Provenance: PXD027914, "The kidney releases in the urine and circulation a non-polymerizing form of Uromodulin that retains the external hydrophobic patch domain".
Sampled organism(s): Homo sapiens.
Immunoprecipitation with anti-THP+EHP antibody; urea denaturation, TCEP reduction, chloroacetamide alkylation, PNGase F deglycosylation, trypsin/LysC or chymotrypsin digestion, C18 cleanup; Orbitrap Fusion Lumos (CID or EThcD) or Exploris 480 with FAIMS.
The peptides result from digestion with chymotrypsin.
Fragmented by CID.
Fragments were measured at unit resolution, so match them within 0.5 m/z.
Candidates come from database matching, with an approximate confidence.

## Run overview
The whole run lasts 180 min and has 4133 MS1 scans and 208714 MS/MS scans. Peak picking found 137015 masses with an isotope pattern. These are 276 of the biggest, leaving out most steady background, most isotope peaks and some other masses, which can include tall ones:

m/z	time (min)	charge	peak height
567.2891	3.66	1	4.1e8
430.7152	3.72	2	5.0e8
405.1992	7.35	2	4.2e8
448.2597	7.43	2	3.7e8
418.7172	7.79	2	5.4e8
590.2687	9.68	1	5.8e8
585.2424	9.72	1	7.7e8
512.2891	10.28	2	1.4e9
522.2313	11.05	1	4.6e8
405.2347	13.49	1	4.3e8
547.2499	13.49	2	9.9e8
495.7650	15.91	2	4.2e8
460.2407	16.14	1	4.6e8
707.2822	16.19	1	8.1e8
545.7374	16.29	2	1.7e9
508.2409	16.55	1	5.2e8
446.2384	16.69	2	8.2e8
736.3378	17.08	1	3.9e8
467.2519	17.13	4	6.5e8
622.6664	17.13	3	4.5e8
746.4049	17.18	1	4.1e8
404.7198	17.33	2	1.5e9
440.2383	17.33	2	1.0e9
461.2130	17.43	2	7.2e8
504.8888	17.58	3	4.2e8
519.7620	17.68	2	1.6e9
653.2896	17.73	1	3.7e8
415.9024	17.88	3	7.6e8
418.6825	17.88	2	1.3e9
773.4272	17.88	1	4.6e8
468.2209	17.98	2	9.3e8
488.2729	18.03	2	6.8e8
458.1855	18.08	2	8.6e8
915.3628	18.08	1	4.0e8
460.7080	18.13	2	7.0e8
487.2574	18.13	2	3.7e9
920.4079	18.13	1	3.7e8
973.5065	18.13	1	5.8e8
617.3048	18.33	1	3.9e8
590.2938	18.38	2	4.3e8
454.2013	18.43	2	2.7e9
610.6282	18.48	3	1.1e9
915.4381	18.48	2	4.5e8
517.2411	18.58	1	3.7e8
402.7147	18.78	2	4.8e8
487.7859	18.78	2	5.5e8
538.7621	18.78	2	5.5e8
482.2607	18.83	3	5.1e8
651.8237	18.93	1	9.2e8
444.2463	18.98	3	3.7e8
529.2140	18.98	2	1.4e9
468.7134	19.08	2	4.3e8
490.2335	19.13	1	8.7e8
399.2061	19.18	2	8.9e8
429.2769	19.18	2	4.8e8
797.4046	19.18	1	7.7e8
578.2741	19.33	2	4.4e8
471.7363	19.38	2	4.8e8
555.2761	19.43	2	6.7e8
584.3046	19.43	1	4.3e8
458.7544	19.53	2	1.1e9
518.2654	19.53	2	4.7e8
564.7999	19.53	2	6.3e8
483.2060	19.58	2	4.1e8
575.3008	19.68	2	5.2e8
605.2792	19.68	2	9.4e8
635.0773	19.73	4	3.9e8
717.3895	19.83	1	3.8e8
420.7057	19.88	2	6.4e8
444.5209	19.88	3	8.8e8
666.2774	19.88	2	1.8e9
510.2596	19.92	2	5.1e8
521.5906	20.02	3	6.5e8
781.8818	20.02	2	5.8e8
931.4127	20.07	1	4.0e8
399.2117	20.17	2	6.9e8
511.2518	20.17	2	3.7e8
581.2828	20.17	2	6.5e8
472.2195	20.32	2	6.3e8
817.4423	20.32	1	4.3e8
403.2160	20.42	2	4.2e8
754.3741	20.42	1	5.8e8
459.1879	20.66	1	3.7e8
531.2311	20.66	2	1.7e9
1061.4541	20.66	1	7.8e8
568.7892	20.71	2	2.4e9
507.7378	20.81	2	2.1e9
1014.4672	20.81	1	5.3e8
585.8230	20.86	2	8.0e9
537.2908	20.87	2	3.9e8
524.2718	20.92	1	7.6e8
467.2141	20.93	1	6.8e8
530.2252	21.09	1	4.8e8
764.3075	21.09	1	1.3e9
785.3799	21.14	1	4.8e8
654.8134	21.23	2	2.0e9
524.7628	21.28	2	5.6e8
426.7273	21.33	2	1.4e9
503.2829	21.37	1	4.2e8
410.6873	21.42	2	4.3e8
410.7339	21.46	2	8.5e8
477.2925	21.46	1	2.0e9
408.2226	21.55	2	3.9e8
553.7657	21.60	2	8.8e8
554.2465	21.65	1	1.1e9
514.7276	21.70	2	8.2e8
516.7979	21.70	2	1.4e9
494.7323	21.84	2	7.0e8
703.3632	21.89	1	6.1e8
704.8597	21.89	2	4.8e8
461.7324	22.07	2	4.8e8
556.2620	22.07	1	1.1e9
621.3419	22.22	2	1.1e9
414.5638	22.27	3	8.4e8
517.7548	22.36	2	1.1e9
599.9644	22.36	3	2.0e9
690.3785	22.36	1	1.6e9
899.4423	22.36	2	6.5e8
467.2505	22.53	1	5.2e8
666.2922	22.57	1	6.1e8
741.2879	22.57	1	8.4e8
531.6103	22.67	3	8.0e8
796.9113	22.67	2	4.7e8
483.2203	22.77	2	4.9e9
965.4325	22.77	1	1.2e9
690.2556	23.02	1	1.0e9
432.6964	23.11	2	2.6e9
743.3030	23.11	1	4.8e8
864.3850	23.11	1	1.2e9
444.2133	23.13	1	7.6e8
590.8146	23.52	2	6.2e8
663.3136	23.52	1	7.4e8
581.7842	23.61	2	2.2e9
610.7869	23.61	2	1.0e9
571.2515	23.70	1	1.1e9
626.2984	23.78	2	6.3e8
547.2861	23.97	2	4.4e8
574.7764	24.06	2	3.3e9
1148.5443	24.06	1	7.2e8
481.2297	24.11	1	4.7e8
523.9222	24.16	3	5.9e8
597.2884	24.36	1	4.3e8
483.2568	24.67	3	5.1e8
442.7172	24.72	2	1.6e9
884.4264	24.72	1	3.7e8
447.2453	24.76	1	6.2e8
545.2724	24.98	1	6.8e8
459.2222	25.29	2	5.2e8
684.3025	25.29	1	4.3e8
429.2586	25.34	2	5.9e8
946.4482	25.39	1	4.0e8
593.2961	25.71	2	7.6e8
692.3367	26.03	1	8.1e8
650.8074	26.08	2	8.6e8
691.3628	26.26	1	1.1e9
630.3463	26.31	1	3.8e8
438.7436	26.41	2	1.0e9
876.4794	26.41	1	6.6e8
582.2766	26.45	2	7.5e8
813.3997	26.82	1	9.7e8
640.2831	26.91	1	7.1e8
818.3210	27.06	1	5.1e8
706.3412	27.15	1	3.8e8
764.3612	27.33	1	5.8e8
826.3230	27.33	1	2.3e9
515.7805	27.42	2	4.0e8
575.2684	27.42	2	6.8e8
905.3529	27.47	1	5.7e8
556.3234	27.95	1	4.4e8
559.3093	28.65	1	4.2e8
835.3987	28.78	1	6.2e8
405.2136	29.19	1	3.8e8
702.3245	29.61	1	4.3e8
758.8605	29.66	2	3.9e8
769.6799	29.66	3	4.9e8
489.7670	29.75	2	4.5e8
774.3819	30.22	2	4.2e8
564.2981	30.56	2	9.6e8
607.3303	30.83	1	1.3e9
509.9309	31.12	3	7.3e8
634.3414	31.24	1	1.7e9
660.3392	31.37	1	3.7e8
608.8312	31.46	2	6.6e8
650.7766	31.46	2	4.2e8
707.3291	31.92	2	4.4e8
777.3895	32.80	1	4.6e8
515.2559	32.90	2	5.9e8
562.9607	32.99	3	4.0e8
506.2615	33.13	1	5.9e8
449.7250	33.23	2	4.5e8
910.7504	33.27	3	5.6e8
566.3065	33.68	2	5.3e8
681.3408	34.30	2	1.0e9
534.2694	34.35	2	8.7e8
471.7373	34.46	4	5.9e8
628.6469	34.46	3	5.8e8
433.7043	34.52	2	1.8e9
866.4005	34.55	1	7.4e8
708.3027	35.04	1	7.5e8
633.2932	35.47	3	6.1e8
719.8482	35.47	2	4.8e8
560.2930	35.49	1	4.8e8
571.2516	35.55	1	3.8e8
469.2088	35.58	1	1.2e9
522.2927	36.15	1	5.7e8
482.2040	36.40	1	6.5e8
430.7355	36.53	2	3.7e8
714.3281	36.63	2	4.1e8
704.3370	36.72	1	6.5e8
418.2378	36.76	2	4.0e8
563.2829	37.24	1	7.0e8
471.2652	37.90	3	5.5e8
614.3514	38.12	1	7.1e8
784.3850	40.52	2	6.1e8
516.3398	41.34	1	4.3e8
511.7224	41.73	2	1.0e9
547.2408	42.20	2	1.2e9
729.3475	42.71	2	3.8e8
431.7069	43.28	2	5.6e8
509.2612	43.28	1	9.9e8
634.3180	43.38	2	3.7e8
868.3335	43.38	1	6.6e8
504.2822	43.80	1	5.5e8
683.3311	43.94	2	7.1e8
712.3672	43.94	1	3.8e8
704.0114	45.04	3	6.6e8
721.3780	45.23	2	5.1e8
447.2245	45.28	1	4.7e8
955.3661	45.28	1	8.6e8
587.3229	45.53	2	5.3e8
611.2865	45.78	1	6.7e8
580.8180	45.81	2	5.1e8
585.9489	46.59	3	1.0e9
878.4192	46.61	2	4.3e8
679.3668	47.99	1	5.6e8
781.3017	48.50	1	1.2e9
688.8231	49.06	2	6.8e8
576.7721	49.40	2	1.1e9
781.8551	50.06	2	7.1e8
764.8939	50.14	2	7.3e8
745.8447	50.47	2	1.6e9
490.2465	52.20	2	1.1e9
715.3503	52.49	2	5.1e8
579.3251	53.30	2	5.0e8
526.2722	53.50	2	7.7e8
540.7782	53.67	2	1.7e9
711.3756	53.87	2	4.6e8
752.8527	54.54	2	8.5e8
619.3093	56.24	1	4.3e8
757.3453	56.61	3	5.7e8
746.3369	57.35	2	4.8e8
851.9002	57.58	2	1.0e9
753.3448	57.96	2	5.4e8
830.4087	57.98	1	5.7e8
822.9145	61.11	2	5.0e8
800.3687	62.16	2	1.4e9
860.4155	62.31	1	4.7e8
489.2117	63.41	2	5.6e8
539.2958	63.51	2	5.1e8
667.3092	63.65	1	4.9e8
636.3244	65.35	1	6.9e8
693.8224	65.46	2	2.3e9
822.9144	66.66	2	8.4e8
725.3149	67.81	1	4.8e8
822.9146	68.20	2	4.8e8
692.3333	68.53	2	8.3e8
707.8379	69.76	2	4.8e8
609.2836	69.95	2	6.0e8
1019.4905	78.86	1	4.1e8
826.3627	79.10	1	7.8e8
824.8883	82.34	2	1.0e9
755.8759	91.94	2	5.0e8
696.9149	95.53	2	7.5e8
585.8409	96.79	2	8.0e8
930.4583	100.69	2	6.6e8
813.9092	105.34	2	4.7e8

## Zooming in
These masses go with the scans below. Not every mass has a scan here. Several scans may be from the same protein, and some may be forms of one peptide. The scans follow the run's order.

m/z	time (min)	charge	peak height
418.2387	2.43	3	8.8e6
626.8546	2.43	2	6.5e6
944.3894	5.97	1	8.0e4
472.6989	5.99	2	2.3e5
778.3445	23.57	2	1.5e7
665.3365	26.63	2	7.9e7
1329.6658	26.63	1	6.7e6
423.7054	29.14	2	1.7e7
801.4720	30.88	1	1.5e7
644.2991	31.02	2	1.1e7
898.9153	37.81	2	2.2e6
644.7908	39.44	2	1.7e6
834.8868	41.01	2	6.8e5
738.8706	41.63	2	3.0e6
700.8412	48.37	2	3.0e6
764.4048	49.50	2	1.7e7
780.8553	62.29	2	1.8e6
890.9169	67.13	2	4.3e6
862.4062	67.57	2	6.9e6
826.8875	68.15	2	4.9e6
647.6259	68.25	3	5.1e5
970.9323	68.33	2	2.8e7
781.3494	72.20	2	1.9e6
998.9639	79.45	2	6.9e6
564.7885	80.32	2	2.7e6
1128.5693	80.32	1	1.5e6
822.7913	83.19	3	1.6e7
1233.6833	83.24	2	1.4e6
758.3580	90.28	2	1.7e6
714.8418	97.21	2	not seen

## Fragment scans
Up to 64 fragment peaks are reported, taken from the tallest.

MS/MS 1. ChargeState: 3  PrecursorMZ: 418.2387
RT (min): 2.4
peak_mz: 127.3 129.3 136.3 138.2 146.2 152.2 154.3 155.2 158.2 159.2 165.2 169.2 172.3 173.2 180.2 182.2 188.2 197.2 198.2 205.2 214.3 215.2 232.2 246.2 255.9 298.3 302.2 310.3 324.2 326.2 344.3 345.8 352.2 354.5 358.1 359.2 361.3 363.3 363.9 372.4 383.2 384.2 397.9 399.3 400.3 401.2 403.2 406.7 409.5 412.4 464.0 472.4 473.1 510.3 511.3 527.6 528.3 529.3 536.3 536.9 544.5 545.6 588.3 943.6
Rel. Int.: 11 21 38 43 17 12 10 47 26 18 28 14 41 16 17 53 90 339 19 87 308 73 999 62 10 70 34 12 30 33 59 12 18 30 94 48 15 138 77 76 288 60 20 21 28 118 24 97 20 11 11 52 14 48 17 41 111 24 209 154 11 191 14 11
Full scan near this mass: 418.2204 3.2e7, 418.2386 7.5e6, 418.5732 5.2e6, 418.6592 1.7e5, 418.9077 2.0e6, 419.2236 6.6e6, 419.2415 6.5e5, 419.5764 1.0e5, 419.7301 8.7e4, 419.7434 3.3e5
Labelled peaks: {"y1 +Y": 182.2, "b3 +NRK": 399.3, "b4 +E": 528.3, "b6²⁺ +SK": 372.4, "b8²⁺ +SI": 472.4, "b9²⁺ +K": 536.3, "b9³⁺": 358.1, "b7-H2O²⁺": 406.7, "y6²⁺ or b6-H2O²⁺": 363.3, "b4 13C": 529.3}
Candidate sequences:
* NRKESKSIKY | confident, 99%
From: Polymeric immunoglobulin receptor (PIGR, P01833)

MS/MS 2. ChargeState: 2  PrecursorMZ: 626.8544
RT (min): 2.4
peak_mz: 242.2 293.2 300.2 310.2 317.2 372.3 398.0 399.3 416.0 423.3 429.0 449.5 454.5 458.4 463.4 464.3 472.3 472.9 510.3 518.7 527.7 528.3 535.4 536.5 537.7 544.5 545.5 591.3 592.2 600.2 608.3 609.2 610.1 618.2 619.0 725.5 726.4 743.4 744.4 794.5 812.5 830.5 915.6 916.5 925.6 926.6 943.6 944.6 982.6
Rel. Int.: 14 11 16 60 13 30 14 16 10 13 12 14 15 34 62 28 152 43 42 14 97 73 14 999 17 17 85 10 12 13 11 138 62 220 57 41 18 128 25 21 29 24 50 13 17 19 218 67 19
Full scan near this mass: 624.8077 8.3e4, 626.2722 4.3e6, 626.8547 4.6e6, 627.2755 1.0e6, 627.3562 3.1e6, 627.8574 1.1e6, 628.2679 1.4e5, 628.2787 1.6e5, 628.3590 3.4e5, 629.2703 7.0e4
Same neutral mass as scan 1, in a different charge state and at about the same time. Shared peaks include scan 1's b4, b6²⁺, b8²⁺ and b9²⁺.
Labelled peaks: {"y2 +KY": 310.2, "y3 +I": 423.3, "b4": 528.3, "b6 +SK": 743.4, "b6²⁺": 372.3, "b7 +S": 830.5, "b8 +I": 943.6, "b8²⁺": 472.3, "b9²⁺ +K": 536.5, "b7-H2O": 812.5, "a8": 915.6, "prec-H2O²⁺": 618.2, "b6 13C": 744.4, "b8 13C": 944.6}
Candidate sequences:
* NRKESKSIKY | confident, 99%
From: Polymeric immunoglobulin receptor (PIGR, P01833)

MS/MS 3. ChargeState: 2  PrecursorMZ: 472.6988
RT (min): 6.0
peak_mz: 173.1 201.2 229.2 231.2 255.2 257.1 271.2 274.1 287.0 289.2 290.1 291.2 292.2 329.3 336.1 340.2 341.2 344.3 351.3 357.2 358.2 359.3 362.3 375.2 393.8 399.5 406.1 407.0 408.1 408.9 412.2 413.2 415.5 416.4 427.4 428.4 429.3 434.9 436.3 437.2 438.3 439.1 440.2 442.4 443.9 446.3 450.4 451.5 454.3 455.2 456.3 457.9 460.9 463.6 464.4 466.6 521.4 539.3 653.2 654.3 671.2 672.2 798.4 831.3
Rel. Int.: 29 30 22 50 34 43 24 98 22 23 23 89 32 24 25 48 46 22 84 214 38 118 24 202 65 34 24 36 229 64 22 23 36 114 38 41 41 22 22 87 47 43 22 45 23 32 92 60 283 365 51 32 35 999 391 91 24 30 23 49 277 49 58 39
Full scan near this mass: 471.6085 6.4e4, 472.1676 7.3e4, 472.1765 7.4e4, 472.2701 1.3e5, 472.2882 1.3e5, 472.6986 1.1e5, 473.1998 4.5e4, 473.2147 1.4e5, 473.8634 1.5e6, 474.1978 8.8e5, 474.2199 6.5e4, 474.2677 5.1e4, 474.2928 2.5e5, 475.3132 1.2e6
Labelled peaks: {"y4": 406.1, "y7 +GAH": 671.2, "y8 +C[+57.0215]": 831.3, "y8²⁺": 416.4, "b2 +LC[+57.0215]": 274.1, "b5 +GAH": 539.3, "b8 +SDG": 798.4, "y7-H2O": 653.2, "y7-NH3": 654.3, "prec-H2O²⁺": 463.6, "y7 13C": 672.2}
Candidate sequences:
* LC[+57.0215]GAHSDGQ | fairly confident, 95%
From: Polymeric immunoglobulin receptor (PIGR, P01833)

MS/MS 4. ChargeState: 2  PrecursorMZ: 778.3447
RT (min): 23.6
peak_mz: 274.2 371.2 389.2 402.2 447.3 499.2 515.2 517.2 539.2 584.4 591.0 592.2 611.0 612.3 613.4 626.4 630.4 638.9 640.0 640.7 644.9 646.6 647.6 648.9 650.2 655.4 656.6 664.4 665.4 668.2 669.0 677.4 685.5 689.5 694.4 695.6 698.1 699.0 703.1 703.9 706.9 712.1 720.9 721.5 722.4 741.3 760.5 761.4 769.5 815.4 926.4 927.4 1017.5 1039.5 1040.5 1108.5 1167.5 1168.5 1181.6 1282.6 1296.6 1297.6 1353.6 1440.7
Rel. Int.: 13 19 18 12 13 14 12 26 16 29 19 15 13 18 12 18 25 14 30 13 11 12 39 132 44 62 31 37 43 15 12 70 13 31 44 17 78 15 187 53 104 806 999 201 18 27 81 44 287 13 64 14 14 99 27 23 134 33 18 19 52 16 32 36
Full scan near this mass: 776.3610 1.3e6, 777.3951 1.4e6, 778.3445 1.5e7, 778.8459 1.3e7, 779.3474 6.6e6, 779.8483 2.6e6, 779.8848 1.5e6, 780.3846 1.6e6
Labelled peaks: {"y4": 389.2, "y5 +Q": 517.2, "y6 +L": 630.4, "b9": 926.4, "b10 +L": 1039.5, "b11 +Q": 1167.5, "b11²⁺": 584.4, "b12 +E": 1296.6, "b12²⁺": 648.9, "b13 +G": 1353.6, "b13²⁺": 677.4, "b14 +S": 1440.7, "b14²⁺": 720.9, "b14-H2O²⁺": 712.1, "prec-H2O²⁺": 769.5, "b9 13C": 927.4, "b10 13C": 1040.5, "b11 13C": 1168.5, "b12 13C": 1297.6}
Candidate sequences:
* LC[+57.0215]GAHSDGQLQEGSP | confident, 99%
From: Polymeric immunoglobulin receptor (PIGR, P01833)

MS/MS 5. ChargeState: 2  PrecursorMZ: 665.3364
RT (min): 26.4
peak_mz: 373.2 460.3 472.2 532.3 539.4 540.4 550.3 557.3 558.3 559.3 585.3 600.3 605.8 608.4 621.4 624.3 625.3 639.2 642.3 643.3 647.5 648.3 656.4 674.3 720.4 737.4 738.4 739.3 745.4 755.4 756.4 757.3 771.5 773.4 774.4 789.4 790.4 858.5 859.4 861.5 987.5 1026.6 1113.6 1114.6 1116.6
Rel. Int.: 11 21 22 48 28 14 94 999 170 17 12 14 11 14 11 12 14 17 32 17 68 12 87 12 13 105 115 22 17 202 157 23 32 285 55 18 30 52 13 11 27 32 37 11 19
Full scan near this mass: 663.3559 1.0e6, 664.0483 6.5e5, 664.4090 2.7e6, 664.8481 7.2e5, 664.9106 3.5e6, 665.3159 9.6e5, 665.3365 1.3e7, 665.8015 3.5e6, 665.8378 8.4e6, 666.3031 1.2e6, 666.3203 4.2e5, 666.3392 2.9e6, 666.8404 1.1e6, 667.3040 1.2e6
Labelled peaks: {"y4": 460.3, "y5 +P": 557.3, "y7 +TI": 771.5, "y8 +S": 858.5, "y9 +E": 987.5, "b4": 472.2, "b7 +STI": 773.4, "b9 +PR": 1026.6, "b10 +S": 1113.6, "y5-H2O": 539.4, "b6-H2O": 642.3, "b7-H2O": 755.4, "prec-H2O²⁺": 656.4, "y5 13C": 558.3, "b7 13C": 774.4, "y8 13C": 859.4, "b10 13C": 1114.6}
Candidate sequences:
* VNEESTIPRSPT | confident, 99%
From: Polymeric immunoglobulin receptor (PIGR, P01833)

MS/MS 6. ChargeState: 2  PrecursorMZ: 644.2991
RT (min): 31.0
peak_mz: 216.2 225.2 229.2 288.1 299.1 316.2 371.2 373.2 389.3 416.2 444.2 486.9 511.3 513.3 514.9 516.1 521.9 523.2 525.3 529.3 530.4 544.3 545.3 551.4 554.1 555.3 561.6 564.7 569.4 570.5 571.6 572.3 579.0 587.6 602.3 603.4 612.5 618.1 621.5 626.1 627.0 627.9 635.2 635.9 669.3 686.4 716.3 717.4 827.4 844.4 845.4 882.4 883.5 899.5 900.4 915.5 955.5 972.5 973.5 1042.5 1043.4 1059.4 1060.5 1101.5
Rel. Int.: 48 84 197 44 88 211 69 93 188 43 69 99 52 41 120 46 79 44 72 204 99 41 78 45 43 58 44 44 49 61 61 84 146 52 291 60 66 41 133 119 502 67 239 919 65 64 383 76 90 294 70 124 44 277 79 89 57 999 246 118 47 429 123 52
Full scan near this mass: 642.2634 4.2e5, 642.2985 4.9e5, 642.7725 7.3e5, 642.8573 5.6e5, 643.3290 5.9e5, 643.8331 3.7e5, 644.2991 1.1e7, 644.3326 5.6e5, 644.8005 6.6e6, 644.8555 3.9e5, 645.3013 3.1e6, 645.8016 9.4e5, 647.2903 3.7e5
Labelled peaks: {"y2 +PL": 229.2, "y3 +C[+57.0215]": 389.3, "y4 +R": 545.3, "y5 +G": 602.3, "y6 +N": 716.3, "y7 +Q": 844.4, "y8 +A": 915.5, "y9 +G": 972.5, "y9²⁺": 486.9, "y10 +E": 1101.5, "y10²⁺": 551.4, "b2 +WE": 316.2, "b3 +G": 373.2, "b4 +A": 444.2, "b5 +Q": 572.3, "b6 +N": 686.4, "b8 +GR": 899.5, "b9 +C[+57.0215]": 1059.4, "b10²⁺ +P": 579.0, "y3-H2O": 371.2, "y7-NH3": 827.4, "y9-NH3": 955.5, "b2-NH3": 299.1, "b5-NH3": 555.3, "b6-NH3": 669.3, "b8-NH3": 882.4, "b9-NH3": 1042.5, "a4": 416.2, "a5": 544.3, "prec-H2O²⁺": 635.2, "y5 13C": 603.4, "y6 13C": 717.4, "y7 13C": 845.4, "b8-NH3 13C": 883.5, "b8 13C": 900.4, "y9 13C": 973.5, "b9-NH3 13C": 1043.4, "b9 13C": 1060.5}
Candidate sequences:
* WEGAQNGRC[+57.0215]PL | confident, 99%
From: Polymeric immunoglobulin receptor (PIGR, P01833)

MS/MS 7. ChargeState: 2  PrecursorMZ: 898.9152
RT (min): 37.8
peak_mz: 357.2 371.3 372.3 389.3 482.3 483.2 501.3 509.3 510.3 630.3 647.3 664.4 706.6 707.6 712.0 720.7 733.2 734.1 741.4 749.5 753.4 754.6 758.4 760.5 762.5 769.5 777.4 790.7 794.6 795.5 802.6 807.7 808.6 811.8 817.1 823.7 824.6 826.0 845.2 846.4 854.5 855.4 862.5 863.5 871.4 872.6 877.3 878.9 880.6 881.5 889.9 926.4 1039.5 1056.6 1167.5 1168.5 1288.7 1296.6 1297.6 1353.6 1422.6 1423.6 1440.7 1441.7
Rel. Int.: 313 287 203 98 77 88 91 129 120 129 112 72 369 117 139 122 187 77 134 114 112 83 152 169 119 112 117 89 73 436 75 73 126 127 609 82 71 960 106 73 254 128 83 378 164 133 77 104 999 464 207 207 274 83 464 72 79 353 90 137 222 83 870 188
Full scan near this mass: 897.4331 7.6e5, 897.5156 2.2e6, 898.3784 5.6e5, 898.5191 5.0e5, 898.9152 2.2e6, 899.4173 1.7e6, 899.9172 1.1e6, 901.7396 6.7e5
Against scan 4, this peptide measures about 241.14 Da heavier. The peaks in common include scan 4's b9, b10, b11, b12, b13 and b14. Moved by the same mass, divided by the ion's charge: that scan's b12²⁺ to 769.5 (b15²⁺ here), y4 to 630.3 (y6 here), y5 to 758.4 (y7 here), y6 to 871.4 (y8 here).
Labelled peaks: {"y3 +PIQ": 357.2, "y5 +GS": 501.3, "y6 +E": 630.3, "y7 +Q": 758.4, "y8 +L": 871.4, "y10 +GQ": 1056.6, "y15²⁺": 762.5, "b7": 741.4, "b9 +GQ": 926.4, "b10 +L": 1039.5, "b11 +Q": 1167.5, "b12 +E": 1296.6, "b13 +G": 1353.6, "b14 +S": 1440.7, "b15²⁺ +P": 769.5, "b16²⁺ +I": 826.0, "y5-H2O": 483.2, "y8-NH3": 854.5, "b14-H2O": 1422.6, "prec-H2O²⁺": 889.9, "y8-NH3 13C": 855.4, "b11 13C": 1168.5, "b12 13C": 1297.6, "b14 13C": 1441.7}
Candidate sequences:
* LC[+57.0215]GAHSDGQLQEGSPIQ | confident, 99%
From: Polymeric immunoglobulin receptor (PIGR, P01833)

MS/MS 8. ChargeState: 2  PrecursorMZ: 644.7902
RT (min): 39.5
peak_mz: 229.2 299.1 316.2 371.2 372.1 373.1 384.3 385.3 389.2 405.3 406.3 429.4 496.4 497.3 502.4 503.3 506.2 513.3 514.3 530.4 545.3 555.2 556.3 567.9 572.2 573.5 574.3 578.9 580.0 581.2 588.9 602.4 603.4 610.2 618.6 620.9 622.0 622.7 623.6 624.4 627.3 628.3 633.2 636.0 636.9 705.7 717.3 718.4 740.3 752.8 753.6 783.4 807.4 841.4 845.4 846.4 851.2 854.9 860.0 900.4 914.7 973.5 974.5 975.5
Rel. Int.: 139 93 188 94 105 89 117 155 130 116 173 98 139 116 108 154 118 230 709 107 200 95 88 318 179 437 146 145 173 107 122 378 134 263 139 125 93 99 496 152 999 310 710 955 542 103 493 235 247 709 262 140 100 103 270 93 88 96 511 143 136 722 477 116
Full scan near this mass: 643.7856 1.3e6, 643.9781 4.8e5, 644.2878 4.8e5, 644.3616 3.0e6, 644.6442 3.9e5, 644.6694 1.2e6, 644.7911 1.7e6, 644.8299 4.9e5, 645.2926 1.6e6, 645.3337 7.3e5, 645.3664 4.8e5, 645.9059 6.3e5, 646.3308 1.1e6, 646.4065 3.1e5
Relative to scan 6, this peptide measures about 0.98 Da heavier. The peaks in common include that scan's b2, b5, y2, y3, y4 and y5.
Labelled peaks: {"y2 +PL": 229.2, "y3 +C[+57.0215]": 389.2, "y4 +R": 545.3, "y5 +G": 602.4, "y6 +N[+0.9840]": 717.3, "y7 +Q": 845.4, "y9 +GA": 973.5, "b2 +WE": 316.2, "b5 +GAQ": 572.2, "b8 +N[+0.9840]GR": 900.4, "y3-H2O": 371.2, "b5-NH3": 555.2, "prec-H2O²⁺": 636.0, "y5 13C": 603.4, "y6 13C": 718.4, "y7 13C": 846.4, "y9 13C": 974.5}
Candidate sequences:
* WEGAQN[+0.9840]GRC[+57.0215]PL | fairly confident, 95%
From: Polymeric immunoglobulin receptor (PIGR, P01833)

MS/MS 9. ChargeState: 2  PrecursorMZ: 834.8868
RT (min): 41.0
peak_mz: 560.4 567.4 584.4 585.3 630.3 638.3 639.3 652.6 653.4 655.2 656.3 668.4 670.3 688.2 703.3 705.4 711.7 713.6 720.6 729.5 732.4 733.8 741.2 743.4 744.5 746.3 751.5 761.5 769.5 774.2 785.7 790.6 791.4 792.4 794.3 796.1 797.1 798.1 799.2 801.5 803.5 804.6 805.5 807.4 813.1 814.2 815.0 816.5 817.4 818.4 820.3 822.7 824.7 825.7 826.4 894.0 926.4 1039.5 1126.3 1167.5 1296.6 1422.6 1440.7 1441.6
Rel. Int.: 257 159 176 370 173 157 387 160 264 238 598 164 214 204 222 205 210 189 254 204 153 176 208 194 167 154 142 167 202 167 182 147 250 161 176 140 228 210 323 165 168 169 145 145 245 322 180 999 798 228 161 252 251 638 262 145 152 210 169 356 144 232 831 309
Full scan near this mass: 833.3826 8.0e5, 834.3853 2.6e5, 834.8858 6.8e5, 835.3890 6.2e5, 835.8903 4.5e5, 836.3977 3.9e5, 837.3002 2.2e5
Compared with scan 4, this peptide measures about 113.08 Da heavier. The peaks in common include that scan's b9, b10, b11, b12 and b14. Moved by the same mass: that scan's y5 to 630.3 (y6 here), y6 to 743.4 (y7 here).
Labelled peaks: {"y6": 630.3, "y7 +L": 743.4, "b7": 741.2, "b9 +GQ": 926.4, "b10 +L": 1039.5, "b11 +Q": 1167.5, "b12 +E": 1296.6, "b14 +GS": 1440.7, "b14-H2O": 1422.6, "prec-H2O²⁺": 825.7, "b14 13C": 1441.6}
Candidate sequences:
* LC[+57.0215]GAHSDGQLQEGSPI | confident, 99%
From: Polymeric immunoglobulin receptor (PIGR, P01833)

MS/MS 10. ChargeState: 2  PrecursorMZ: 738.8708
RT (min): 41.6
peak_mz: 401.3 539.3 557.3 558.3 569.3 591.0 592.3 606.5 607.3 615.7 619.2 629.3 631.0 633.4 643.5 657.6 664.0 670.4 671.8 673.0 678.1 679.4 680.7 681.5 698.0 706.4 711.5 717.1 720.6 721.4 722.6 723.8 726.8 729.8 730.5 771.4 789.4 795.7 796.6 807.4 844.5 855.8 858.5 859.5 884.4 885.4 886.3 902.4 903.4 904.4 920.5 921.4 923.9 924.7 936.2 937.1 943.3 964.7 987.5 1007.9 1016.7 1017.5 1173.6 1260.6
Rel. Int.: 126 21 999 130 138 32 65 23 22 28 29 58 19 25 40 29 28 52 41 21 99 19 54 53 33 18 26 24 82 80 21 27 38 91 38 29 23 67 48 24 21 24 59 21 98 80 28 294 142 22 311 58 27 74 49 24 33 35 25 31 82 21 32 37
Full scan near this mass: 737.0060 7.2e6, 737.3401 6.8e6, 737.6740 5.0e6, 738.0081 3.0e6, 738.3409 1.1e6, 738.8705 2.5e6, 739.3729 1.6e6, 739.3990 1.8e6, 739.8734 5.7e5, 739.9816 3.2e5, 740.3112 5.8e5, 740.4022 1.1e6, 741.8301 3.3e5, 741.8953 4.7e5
Compared with scan 5, the neutral mass is about 147.07 Da heavier. Shared peaks include scan 5's y5, y7, y8 and y9. Moved by the same mass: that scan's b4 to 619.2 (b5 here), b7 to 920.5 (b8 here), b9 to 1173.6 (b10 here), b10 to 1260.6 (b11 here).
Labelled peaks: {"y5": 557.3, "y6 +I": 670.4, "y7 +T": 771.4, "y8 +S": 858.5, "y9 +E": 987.5, "b5": 619.2, "b6 +S": 706.4, "b7 +T": 807.4, "b8 +I": 920.5, "b10 +PR": 1173.6, "b11 +S": 1260.6, "y5-H2O": 539.3, "b7-H2O": 789.4, "b8-H2O": 902.4, "prec-H2O²⁺": 729.8, "y5 13C": 558.3, "y8 13C": 859.5, "b8 13C": 921.4}
Candidate sequences:
* FVNEESTIPRSPT | confident, 99%
From: Polymeric immunoglobulin receptor (PIGR, P01833)

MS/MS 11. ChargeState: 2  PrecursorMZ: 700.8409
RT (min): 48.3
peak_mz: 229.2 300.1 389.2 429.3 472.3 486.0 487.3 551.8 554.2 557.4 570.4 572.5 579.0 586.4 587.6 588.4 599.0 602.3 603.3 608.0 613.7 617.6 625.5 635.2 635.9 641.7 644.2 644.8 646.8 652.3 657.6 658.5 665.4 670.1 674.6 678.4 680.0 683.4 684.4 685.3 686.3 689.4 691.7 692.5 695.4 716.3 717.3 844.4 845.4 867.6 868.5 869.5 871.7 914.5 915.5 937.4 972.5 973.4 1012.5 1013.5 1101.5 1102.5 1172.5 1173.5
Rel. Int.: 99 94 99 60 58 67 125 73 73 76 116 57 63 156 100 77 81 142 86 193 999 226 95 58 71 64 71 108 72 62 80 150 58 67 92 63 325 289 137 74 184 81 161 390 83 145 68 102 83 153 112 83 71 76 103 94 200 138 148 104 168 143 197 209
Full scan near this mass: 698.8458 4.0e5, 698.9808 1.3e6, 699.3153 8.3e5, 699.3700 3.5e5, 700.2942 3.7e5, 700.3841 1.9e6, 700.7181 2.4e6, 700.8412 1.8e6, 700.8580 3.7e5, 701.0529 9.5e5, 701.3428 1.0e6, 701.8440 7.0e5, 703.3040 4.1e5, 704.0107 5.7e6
Against scan 6, the neutral mass is about 113.08 Da heavier. Recurring here: scan 6's y2, y3, y5, y6, y7, y8, y9 and y10. Shifted by that mass: scan 6's b2 to 429.3 (b3 here), b4 to 557.4 (b5 here), b5 to 685.3 (b6 here), b8 to 1012.5 (b9 here), b9 to 1172.5 (b10 here).
Labelled peaks: {"y2 +PL": 229.2, "y3 +C[+57.0215]": 389.2, "y5 +GR": 602.3, "y6 +N": 716.3, "y7 +Q": 844.4, "y8 +A": 915.5, "y9 +G": 972.5, "y10 +E": 1101.5, "y11²⁺ +W": 644.2, "b2 +LW": 300.1, "b3 +E": 429.3, "b5 +GA": 557.4, "b6 +Q": 685.3, "b9 +NGR": 1012.5, "b10 +C[+57.0215]": 1172.5, "prec-H2O²⁺": 691.7, "y6 13C": 717.3, "y9 13C": 973.4, "b9 13C": 1013.5, "y10 13C": 1102.5}
Candidate sequences:
* LWEGAQNGRC[+57.0215]PL | confident, 99%
From: Polymeric immunoglobulin receptor (PIGR, P01833)

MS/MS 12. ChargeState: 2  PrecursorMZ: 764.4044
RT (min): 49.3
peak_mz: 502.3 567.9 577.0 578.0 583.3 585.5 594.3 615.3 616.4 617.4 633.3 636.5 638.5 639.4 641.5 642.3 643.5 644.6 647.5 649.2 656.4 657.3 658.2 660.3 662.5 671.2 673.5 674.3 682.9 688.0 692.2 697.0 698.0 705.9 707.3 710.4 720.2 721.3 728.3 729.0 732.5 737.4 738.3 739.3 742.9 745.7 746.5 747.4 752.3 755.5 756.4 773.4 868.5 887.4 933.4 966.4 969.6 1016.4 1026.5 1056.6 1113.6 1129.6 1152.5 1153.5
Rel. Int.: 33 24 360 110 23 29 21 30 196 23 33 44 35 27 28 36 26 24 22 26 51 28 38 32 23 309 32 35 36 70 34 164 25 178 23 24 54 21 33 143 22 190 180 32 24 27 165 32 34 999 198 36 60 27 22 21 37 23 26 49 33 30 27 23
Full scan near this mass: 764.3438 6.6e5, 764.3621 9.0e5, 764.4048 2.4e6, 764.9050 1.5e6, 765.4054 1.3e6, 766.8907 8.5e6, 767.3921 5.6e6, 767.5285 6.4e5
Relative to scan 5, the neutral mass is about 198.14 Da heavier. The peaks in common include scan 5's b7, b9 and b10. Shifted by that mass: that scan's y7 to 969.6 (y9 here), y8 to 1056.6 (y10 here).
Labelled peaks: {"y5": 502.3, "y8 +IPR": 868.5, "y9 +T": 969.6, "y10 +S": 1056.6, "b6": 660.3, "b7 +I": 773.4, "b9 +PR": 1026.5, "b10 +S": 1113.6, "y7-H2O": 737.4, "b6-H2O": 642.3, "b13-H2O²⁺": 697.0, "b13²⁺ or y13-H2O²⁺": 705.9}
Candidate sequences:
* VNEESTIPRSPTVV | confident, 99%
From: Polymeric immunoglobulin receptor (PIGR, P01833)

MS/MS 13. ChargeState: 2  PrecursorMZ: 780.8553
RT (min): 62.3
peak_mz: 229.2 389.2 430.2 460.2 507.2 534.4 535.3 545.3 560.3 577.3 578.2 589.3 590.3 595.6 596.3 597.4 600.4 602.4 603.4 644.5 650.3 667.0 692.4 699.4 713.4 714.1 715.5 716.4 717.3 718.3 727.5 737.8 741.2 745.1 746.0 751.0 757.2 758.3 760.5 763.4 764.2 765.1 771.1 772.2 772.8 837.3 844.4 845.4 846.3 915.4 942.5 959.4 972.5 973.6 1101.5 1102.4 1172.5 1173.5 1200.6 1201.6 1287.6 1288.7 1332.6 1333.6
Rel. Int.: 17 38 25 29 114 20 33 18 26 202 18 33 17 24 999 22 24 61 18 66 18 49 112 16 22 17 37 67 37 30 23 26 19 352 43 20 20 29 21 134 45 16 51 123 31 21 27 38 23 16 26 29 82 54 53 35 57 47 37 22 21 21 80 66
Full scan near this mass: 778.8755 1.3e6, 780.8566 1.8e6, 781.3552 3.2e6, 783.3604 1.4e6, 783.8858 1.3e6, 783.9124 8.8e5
Compared with scan 11, this peptide measures about 160.03 Da heavier. The peaks in common include scan 11's y2, y3, y5, y6, y7, y9, y10 and y11²⁺. Moved by the same mass: that scan's b2 to 460.2 (b3 here), b3 to 589.3 (b4 here), b5 to 717.3 (b6 here), b6 to 845.4 (b7 here), b9 to 1172.5 (b10 here).
Labelled peaks: {"y2 +PL": 229.2, "y3 +C[+57.0215]": 389.2, "y4 +R": 545.3, "y5 +G": 602.4, "y6 +N": 716.4, "y7 +Q": 844.4, "y9 +GA": 972.5, "y10 +E": 1101.5, "y11 +W": 1287.6, "y11²⁺": 644.5, "b3 +C[+57.0215]LW": 460.2, "b4 +E": 589.3, "b6 +GA": 717.3, "b7 +Q": 845.4, "b8 +N": 959.4, "b10 +GR": 1172.5, "b11 +C[+57.0215]": 1332.6, "b8-NH3": 942.5, "prec-H2O²⁺": 772.2, "y5 13C": 603.4, "b7 13C": 846.3, "y9 13C": 973.6, "y10 13C": 1102.4, "b10 13C": 1173.5, "y11 13C": 1288.7, "b11 13C": 1333.6}
Candidate sequences:
* C[+57.0215]LWEGAQNGRC[+57.0215]PL | confident, 99%
From: Polymeric immunoglobulin receptor (PIGR, P01833)

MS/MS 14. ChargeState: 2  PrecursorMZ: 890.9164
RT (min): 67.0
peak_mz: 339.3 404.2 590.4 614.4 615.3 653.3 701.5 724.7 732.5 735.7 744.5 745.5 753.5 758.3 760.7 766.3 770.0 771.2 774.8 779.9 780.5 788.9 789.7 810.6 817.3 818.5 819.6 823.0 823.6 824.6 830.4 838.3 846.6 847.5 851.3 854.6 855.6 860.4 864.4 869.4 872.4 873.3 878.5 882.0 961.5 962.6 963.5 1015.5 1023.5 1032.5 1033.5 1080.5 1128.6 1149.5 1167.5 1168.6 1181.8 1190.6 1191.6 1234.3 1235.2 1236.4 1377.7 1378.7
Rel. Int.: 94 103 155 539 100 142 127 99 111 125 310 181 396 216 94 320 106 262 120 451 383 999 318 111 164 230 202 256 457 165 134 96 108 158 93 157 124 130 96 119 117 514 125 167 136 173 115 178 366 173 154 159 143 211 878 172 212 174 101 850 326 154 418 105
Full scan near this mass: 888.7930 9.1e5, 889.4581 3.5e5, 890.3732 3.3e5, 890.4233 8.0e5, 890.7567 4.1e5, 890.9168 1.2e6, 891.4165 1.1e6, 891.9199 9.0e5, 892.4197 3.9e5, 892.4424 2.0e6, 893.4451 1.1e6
Labelled peaks: {"y3 +QAW": 404.2, "y5 +PI": 614.4, "y6 +S": 701.5, "y7 +G": 758.3, "y9 +QE": 1015.5, "y10 +L": 1128.6, "b7": 653.3, "b8 +L": 766.3, "b10 +QE": 1023.5, "b11 +G": 1080.5, "b12 +S": 1167.5, "b14 +PI": 1377.7, "b15²⁺ +Q": 753.5, "b16²⁺ +A": 788.9, "y8-H2O": 869.4, "b12-H2O": 1149.5, "prec-H2O²⁺": 882.0, "y5 13C": 615.3, "b12 13C": 1168.6, "b14 13C": 1378.7}
Candidate sequences:
* GAHSDGQLQEGSPIQAW | confident, 99%
From: Polymeric immunoglobulin receptor (PIGR, P01833)

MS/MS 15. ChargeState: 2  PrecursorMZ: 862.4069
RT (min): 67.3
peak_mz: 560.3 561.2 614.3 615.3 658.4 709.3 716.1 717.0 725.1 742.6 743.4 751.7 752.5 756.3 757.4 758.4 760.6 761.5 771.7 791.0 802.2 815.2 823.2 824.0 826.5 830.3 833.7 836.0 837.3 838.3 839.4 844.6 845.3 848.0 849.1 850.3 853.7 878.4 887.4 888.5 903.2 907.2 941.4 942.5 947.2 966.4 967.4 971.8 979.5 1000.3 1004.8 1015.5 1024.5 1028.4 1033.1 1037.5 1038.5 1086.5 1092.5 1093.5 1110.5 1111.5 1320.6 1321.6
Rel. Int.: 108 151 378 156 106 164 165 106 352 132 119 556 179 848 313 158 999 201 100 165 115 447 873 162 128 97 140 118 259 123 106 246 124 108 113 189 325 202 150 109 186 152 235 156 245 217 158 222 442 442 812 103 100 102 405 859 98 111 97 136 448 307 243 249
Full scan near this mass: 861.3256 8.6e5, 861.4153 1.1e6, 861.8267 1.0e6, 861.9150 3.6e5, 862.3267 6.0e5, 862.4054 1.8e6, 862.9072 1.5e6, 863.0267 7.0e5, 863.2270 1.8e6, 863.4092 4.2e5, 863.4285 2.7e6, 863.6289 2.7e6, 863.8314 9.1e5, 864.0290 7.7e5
Relative to scan 14, this peptide measures about 57.02 Da lighter. The peaks in common include that scan's y5 and y9. Moved by the same mass: that scan's b8 to 709.3 (b7 here), b10 to 966.4 (b9 here), b12 to 1110.5 (b11 here), b14 to 1320.6 (b13 here).
Labelled peaks: {"y5": 614.3, "y8 +EGS": 887.4, "y9 +Q": 1015.5, "b7": 709.3, "b8 +Q": 837.3, "b9 +E": 966.4, "b11 +GS": 1110.5, "b13 +PI": 1320.6, "b11-H2O": 1092.5, "b11-NH3": 1093.5, "prec-H2O²⁺": 853.7, "y5 13C": 615.3, "b8 13C": 838.3, "y8 13C": 888.5, "b9 13C": 967.4, "b11 13C": 1111.5, "b13 13C": 1321.6}
Candidate sequences:
* AHSDGQLQEGSPIQAW | confident, 99%
From: Polymeric immunoglobulin receptor (PIGR, P01833)

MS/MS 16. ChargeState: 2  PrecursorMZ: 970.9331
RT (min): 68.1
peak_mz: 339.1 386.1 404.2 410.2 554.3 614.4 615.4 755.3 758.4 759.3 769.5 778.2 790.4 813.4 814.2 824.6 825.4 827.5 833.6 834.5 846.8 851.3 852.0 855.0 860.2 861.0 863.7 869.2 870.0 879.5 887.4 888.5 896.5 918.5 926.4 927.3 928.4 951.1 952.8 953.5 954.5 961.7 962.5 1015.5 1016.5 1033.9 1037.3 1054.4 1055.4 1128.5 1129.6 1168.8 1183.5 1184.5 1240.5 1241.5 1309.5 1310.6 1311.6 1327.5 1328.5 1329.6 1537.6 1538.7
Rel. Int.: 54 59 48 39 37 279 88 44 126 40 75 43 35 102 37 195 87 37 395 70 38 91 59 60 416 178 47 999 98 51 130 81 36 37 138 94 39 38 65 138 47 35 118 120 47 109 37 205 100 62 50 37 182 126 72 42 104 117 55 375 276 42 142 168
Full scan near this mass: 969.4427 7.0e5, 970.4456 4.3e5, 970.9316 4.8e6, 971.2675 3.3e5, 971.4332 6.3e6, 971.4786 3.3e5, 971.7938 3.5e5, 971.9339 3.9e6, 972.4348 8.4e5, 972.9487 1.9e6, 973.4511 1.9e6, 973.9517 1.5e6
Relative to scan 14, the neutral mass is about 160.03 Da heavier. Recurring here: scan 14's y3, y5, y7, y9 and y10. Moved by the same mass: scan 14's b7 to 813.4 (b8 here), b8 to 926.4 (b9 here), b10 to 1183.5 (b11 here), b11 to 1240.5 (b12 here), b12 to 1327.5 (b13 here).
Labelled peaks: {"y3 +QAW": 404.2, "y5 +PI": 614.4, "y7 +GS": 758.4, "y8 +E": 887.4, "y9 +Q": 1015.5, "y10 +L": 1128.5, "b8": 813.4, "b9 +L": 926.4, "b10 +Q": 1054.4, "b11 +E": 1183.5, "b12 +G": 1240.5, "b13 +S": 1327.5, "b15 +PI": 1537.6, "b16²⁺ +Q": 833.6, "b17²⁺ +A": 869.2, "y3-H2O": 386.1, "b13-H2O": 1309.5, "b13-NH3": 1310.6, "y5 13C": 615.4, "y7 13C": 759.3, "b8 13C": 814.2, "y8 13C": 888.5, "b9 13C": 927.3, "y9 13C": 1016.5, "b10 13C": 1055.4, "y10 13C": 1129.6, "b11 13C": 1184.5, "b12 13C": 1241.5, "b13-NH3 13C": 1311.6, "b13 13C": 1328.5, "b15 13C": 1538.7}
Candidate sequences:
* C[+57.0215]GAHSDGQLQEGSPIQAW | confident, 99%
From: Polymeric immunoglobulin receptor (PIGR, P01833)

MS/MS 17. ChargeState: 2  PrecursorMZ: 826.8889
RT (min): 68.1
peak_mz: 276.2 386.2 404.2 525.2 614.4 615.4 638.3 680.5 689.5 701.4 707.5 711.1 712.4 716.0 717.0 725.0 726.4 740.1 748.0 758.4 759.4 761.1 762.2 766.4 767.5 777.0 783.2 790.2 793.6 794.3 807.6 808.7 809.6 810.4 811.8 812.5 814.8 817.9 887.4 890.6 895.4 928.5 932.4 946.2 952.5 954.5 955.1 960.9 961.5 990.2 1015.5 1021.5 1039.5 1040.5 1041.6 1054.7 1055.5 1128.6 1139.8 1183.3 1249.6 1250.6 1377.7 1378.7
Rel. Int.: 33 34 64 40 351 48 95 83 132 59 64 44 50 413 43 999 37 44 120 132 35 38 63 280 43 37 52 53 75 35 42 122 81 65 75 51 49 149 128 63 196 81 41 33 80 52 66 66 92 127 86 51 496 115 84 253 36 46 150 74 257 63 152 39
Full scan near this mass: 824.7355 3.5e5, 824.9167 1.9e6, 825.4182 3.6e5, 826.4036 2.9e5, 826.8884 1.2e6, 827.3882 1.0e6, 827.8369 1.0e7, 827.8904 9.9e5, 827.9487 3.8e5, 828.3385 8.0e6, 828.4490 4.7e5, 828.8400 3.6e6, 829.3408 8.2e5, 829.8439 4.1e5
Compared with scan 15, the neutral mass is about 71.04 Da lighter. Recurring here: that scan's y5, y8 and y9. Moved by the same mass: scan 15's b7 to 638.3 (b6 here), b8 to 766.4 (b7 here), b9 to 895.4 (b8 here), b11 to 1039.5 (b10 here), b13 to 1249.6 (b12 here).
Labelled peaks: {"y2 +AW": 276.2, "y3 +Q": 404.2, "y5 +PI": 614.4, "y6 +S": 701.4, "y7 +G": 758.4, "y8 +E": 887.4, "y9 +Q": 1015.5, "y10 +L": 1128.6, "b5": 525.2, "b6 +L": 638.3, "b7 +Q": 766.4, "b8 +E": 895.4, "b9 +G": 952.5, "b10 +S": 1039.5, "b12 +PI": 1249.6, "b13 +Q": 1377.7, "b13²⁺": 689.5, "b14²⁺ +A": 725.0, "y3-H2O": 386.2, "b10-H2O": 1021.5, "b13-H2O²⁺": 680.5, "b14-H2O²⁺": 716.0, "prec-H2O²⁺": 817.9, "y5 13C": 615.4, "y7 13C": 759.4, "b7 13C": 767.5, "b10 13C": 1040.5, "b12 13C": 1250.6, "b13 13C": 1378.7}
Candidate sequences:
* HSDGQLQEGSPIQAW | confident, 99%
From: Polymeric immunoglobulin receptor (PIGR, P01833)

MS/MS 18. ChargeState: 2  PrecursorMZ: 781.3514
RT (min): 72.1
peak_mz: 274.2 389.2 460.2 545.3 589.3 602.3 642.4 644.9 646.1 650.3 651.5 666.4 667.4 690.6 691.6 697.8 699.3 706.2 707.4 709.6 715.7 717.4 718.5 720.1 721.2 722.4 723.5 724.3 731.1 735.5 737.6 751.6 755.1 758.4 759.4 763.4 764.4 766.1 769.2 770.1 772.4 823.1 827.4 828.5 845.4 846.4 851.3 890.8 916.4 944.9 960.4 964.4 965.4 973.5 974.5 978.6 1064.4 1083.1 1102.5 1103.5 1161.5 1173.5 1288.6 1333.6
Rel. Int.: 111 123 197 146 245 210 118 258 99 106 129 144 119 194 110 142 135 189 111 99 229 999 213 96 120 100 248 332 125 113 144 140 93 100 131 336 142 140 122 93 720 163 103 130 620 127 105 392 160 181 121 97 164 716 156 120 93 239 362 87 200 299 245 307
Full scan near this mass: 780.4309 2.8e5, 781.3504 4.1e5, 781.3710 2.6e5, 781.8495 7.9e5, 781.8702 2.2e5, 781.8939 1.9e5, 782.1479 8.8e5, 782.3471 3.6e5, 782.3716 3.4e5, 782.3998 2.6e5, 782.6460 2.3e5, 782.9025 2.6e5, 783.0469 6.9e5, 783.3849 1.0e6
Against scan 13, the neutral mass is about 0.99 Da heavier. The peaks in common include scan 13's b3, b4, y3, y4, y5 and y11²⁺.
Labelled peaks: {"y3 +C[+57.0215]PL": 389.2, "y4 +R": 545.3, "y5 +G": 602.3, "y6 +N[+0.9840]": 717.4, "y7 +Q": 845.4, "y8 +A": 916.4, "y9 +G": 973.5, "y10 +E": 1102.5, "y11 +W": 1288.6, "y11²⁺": 644.9, "b2 +C[+57.0215]L": 274.2, "b3 +W": 460.2, "b4 +E": 589.3, "b8": 960.4, "b10 +GR": 1173.5, "b11 +C[+57.0215]": 1333.6, "b6-H2O": 699.3, "b7-H2O": 827.4, "b7-NH3 or y7-NH3": 828.5, "prec-H2O²⁺": 772.4, "y6 13C": 718.5, "y7 13C": 846.4, "y9 13C": 974.5, "y10 13C": 1103.5}
Candidate sequences:
* C[+57.0215]LWEGAQN[+0.9840]GRC[+57.0215]PL | leaning, 80%
* C[+57.0215]LWEGAQ[+0.9840]NGRC[+57.0215]PL | doubtful, 15%
Localization is not certain.
From: Polymeric immunoglobulin receptor (PIGR, P01833)

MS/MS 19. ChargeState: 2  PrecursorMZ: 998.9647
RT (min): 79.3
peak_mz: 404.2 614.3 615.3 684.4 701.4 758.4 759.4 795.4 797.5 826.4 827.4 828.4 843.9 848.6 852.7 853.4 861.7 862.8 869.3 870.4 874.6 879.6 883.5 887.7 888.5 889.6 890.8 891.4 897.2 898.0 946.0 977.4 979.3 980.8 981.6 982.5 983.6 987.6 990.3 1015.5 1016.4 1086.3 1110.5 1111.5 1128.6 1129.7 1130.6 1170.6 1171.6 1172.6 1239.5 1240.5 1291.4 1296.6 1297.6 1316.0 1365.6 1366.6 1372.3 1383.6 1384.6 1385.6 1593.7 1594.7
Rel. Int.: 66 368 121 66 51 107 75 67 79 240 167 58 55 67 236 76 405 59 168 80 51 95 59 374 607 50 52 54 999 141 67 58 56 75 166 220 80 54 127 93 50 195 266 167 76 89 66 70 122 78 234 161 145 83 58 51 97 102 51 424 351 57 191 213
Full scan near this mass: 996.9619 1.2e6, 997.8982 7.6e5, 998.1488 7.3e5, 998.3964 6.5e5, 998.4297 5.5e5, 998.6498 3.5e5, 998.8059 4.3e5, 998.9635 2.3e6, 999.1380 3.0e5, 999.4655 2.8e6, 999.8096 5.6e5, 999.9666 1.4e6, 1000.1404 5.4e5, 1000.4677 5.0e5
Against scan 16, the neutral mass is about 56.06 Da heavier. The peaks in common include that scan's y3, y5, y7, y9 and y10. Shifted by that mass: scan 16's b8 to 869.3 (b9 here), b9 to 982.5 (b10 here), b10 to 1110.5 (b11 here), b11 to 1239.5 (b12 here), b12 to 1296.6 (b13 here).
Labelled peaks: {"y3 +QAW": 404.2, "y5 +PI": 614.3, "y6 +S": 701.4, "y7 +G": 758.4, "y9 +QE": 1015.5, "y10 +L": 1128.6, "b9": 869.3, "b10 +L": 982.5, "b11 +Q": 1110.5, "b12 +E": 1239.5, "b13 +G": 1296.6, "b14 +S": 1383.6, "b16 +PI": 1593.7, "b17²⁺ +Q": 861.7, "b18²⁺ +A": 897.2, "b14-H2O": 1365.6, "b14-NH3": 1366.6, "prec-H2O²⁺": 990.3, "y5 13C": 615.3, "b10 13C": 983.6, "y9 13C": 1016.4, "b12 13C": 1240.5, "b13 13C": 1297.6, "b14 13C": 1384.6, "b16 13C": 1594.7}
Candidate sequences:
* LCGAHSDGQLQEGSPIQAW | confident, 99%
From: Polymeric immunoglobulin receptor (PIGR, P01833)

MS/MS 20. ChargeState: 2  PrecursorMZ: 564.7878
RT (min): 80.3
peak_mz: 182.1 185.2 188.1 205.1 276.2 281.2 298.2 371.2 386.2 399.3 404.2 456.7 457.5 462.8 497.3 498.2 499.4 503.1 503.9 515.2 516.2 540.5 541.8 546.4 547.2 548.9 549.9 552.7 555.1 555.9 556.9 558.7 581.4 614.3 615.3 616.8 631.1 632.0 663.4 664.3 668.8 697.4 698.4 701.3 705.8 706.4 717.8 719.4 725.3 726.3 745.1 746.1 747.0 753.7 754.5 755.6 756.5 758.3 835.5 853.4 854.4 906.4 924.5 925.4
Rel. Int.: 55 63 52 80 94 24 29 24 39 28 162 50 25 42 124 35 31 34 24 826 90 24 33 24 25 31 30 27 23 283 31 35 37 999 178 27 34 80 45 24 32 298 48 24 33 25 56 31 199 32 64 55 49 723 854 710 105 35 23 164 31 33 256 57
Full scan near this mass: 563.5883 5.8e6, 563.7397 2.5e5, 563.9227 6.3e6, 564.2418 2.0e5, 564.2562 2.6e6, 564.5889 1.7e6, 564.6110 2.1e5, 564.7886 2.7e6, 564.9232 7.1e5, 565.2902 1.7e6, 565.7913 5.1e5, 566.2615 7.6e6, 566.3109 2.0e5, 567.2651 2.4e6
Relative to scan 17, the neutral mass is about 524.20 Da lighter. Recurring here: scan 17's y2, y3, y5, y6 and y7. Moved by the same mass: scan 17's b8 to 371.2 (b3 here), b10 to 515.2 (b5 here), b12 to 725.3 (b7 here), b13 to 853.4 (b8 here).
Labelled peaks: {"y1 +W": 205.1, "y2 +A": 276.2, "y3 +Q": 404.2, "y5 +PI": 614.3, "y6 +S": 701.3, "y7 +G": 758.3, "b3 +LQE": 371.2, "b5 +GS": 515.2, "b7 +PI": 725.3, "b8 +Q": 853.4, "b9 +A": 924.5, "y3-H2O": 386.2, "b5-H2O": 497.3, "b8-H2O": 835.5, "b9-H2O": 906.4, "a7": 697.4, "prec-H2O²⁺": 555.9, "b5 13C": 516.2, "y5 13C": 615.3, "b7 13C": 726.3, "b8 13C": 854.4, "b9 13C": 925.4}
Candidate sequences:
* LQEGSPIQAW | confident, 99%
From: Polymeric immunoglobulin receptor (PIGR, P01833)

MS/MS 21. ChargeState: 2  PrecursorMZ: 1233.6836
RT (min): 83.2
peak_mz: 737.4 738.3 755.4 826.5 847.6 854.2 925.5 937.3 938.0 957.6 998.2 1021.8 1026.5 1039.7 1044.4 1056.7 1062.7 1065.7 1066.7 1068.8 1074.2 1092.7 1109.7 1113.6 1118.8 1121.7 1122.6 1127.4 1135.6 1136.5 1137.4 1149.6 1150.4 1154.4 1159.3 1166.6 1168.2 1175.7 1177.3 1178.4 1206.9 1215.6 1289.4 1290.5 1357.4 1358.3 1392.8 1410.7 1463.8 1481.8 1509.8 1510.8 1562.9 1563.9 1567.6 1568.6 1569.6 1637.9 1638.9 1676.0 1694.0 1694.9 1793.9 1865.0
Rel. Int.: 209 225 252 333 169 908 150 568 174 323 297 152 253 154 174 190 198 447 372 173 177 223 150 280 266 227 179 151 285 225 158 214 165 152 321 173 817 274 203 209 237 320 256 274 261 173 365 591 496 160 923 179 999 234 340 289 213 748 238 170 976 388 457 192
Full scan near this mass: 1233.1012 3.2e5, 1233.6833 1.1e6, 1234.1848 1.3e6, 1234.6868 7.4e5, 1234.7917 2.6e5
Relative to scan 5, the neutral mass is about 1136.69 Da heavier. Recurring here: that scan's b9 and b10. Shifted by that mass: that scan's y5 to 1694.0 (y18 here).
Labelled peaks: {"y11": 957.6, "y12 +V": 1056.7, "y18": 1694.0, "y18²⁺": 847.6, "y21²⁺ +STI": 998.2, "y22²⁺ +E": 1062.7, "y23²⁺ +E": 1127.4, "b9": 1026.5, "b10 +S": 1113.6, "b13 +PTV": 1410.7, "b14 +V": 1509.8, "b15 +K": 1637.9, "b17 +GV": 1793.9, "b18 +A": 1865.0, "b24²⁺": 1168.2, "y18-H2O": 1676.0, "b7-H2O": 755.4, "a14": 1481.8, "b14 13C": 1510.8, "b15 13C": 1638.9}
Candidate sequences:
* VNEESTIPRSPTVVKGVAGGSVAVL | confident, 99%
From: Polymeric immunoglobulin receptor (PIGR, P01833)

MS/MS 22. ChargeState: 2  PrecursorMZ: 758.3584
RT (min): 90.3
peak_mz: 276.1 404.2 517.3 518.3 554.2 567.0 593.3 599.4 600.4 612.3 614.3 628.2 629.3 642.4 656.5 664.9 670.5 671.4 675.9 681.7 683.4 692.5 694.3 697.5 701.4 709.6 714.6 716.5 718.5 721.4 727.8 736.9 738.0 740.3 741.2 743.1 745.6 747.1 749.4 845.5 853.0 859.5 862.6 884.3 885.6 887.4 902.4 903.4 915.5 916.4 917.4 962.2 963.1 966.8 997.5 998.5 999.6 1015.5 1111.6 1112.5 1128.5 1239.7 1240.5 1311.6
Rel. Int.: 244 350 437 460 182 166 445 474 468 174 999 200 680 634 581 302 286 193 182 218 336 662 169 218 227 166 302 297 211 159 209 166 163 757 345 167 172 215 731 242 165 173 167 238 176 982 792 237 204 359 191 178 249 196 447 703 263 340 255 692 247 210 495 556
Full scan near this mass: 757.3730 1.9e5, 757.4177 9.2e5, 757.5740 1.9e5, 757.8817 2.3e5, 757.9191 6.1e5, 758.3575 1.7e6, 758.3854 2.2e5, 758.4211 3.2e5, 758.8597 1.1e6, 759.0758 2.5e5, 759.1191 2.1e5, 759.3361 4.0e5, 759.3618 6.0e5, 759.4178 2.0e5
Against scan 17, the neutral mass is about 137.06 Da lighter. Recurring here: scan 17's y2, y3, y5, y6, y8, y9 and y10. Moved by the same mass: that scan's b7 to 629.3 (b6 here), b10 to 902.4 (b9 here), b12 to 1112.5 (b11 here), b13 to 1240.5 (b12 here).
Labelled peaks: {"y2 +AW": 276.1, "y3 +Q": 404.2, "y4 +I": 517.3, "y5 +P": 614.3, "y6 +S": 701.4, "y8 +EG": 887.4, "y9 +Q": 1015.5, "y10 +L": 1128.5, "b6": 629.3, "b9 +EGS": 902.4, "b11 +PI": 1112.5, "b12 +Q": 1240.5, "b13 +A": 1311.6, "y10-NH3": 1111.6, "b6-NH3": 612.3, "b7-H2O": 740.3, "b9-H2O": 884.3, "prec-H2O²⁺": 749.4, "b7-H2O 13C": 741.2, "b9 13C": 903.4}
Candidate sequences:
* SDGQLQEGSPIQAW | confident, 99%
From: Polymeric immunoglobulin receptor (PIGR, P01833)

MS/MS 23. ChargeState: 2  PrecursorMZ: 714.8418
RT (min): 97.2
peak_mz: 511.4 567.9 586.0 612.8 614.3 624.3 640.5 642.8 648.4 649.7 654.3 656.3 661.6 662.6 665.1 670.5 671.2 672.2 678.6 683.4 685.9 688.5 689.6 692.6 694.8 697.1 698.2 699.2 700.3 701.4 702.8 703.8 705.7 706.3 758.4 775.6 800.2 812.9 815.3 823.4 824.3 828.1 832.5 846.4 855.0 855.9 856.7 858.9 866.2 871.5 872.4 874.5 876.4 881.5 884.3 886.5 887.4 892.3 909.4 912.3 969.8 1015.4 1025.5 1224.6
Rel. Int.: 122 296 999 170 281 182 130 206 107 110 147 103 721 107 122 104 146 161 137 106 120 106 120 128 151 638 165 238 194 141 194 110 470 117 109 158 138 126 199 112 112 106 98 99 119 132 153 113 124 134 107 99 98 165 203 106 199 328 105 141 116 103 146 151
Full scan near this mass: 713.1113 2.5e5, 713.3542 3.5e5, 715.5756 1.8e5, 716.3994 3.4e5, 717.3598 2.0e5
Compared with scan 22, the neutral mass is about 87.03 Da lighter. Recurring here: that scan's y5, y8 and y9. Shifted by that mass: scan 22's b9 to 815.3 (b8 here), b11 to 1025.5 (b10 here), b13 to 1224.6 (b12 here).
Labelled peaks: {"y5": 614.3, "y7 +GS": 758.4, "y8 +E": 887.4, "y9 +Q": 1015.4, "b6": 671.2, "b8 +GS": 815.3, "b9 +P": 912.3, "b10 +I": 1025.5, "b12 +QA": 1224.6, "y6-H2O": 683.4, "b6-NH3": 654.3, "prec-H2O²⁺": 705.7}
Candidate sequences:
* DGQLQEGSPIQAW | confident, 99%
From: Polymeric immunoglobulin receptor (PIGR, P01833)

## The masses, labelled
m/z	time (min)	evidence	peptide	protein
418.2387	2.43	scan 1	NRKESKSIKY	PIGR
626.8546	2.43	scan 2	NRKESKSIKY	PIGR
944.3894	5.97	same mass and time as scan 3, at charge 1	LC[+57.0215]GAHSDGQ	PIGR
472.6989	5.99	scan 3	LC[+57.0215]GAHSDGQ	PIGR
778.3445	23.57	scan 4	LC[+57.0215]GAHSDGQLQEGSP	PIGR
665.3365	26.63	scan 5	VNEESTIPRSPT	PIGR
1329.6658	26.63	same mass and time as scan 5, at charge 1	VNEESTIPRSPT	PIGR
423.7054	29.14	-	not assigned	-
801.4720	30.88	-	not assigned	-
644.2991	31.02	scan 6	WEGAQNGRC[+57.0215]PL	PIGR
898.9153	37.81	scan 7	LC[+57.0215]GAHSDGQLQEGSPIQ	PIGR
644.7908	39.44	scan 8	WEGAQN[+0.9840]GRC[+57.0215]PL	PIGR
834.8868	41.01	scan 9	LC[+57.0215]GAHSDGQLQEGSPI	PIGR
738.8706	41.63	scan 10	FVNEESTIPRSPT	PIGR
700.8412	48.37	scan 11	LWEGAQNGRC[+57.0215]PL	PIGR
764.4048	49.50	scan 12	VNEESTIPRSPTVV	PIGR
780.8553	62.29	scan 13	C[+57.0215]LWEGAQNGRC[+57.0215]PL	PIGR
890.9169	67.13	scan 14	GAHSDGQLQEGSPIQAW	PIGR
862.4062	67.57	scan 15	AHSDGQLQEGSPIQAW	PIGR
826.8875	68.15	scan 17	HSDGQLQEGSPIQAW	PIGR
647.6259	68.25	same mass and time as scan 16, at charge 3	C[+57.0215]GAHSDGQLQEGSPIQAW	PIGR
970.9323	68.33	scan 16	C[+57.0215]GAHSDGQLQEGSPIQAW	PIGR
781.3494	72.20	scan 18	C[+57.0215]LWEGAQN[+0.9840]GRC[+57.0215]PL (site uncertain)	PIGR
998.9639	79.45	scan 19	LCGAHSDGQLQEGSPIQAW	PIGR
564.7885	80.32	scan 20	LQEGSPIQAW	PIGR
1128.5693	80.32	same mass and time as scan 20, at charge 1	LQEGSPIQAW	PIGR
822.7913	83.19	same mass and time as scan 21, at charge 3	VNEESTIPRSPTVVKGVAGGSVAVL	PIGR
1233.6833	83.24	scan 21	VNEESTIPRSPTVVKGVAGGSVAVL	PIGR
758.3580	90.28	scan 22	SDGQLQEGSPIQAW	PIGR
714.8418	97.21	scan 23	DGQLQEGSPIQAW	PIGR

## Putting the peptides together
- Scans 1, 2, 3, 4, 5, 6, 7, 8, 9, 10, 11, 12, 13, 14, 15, 16, 17, 18, 19, 20, 21, 22 and 23: 20 peptides of Polymeric immunoglobulin receptor (PIGR, P01833). These scans cover residues 324-342, 345-370, 374-383 and 385-397 of its 764 residues.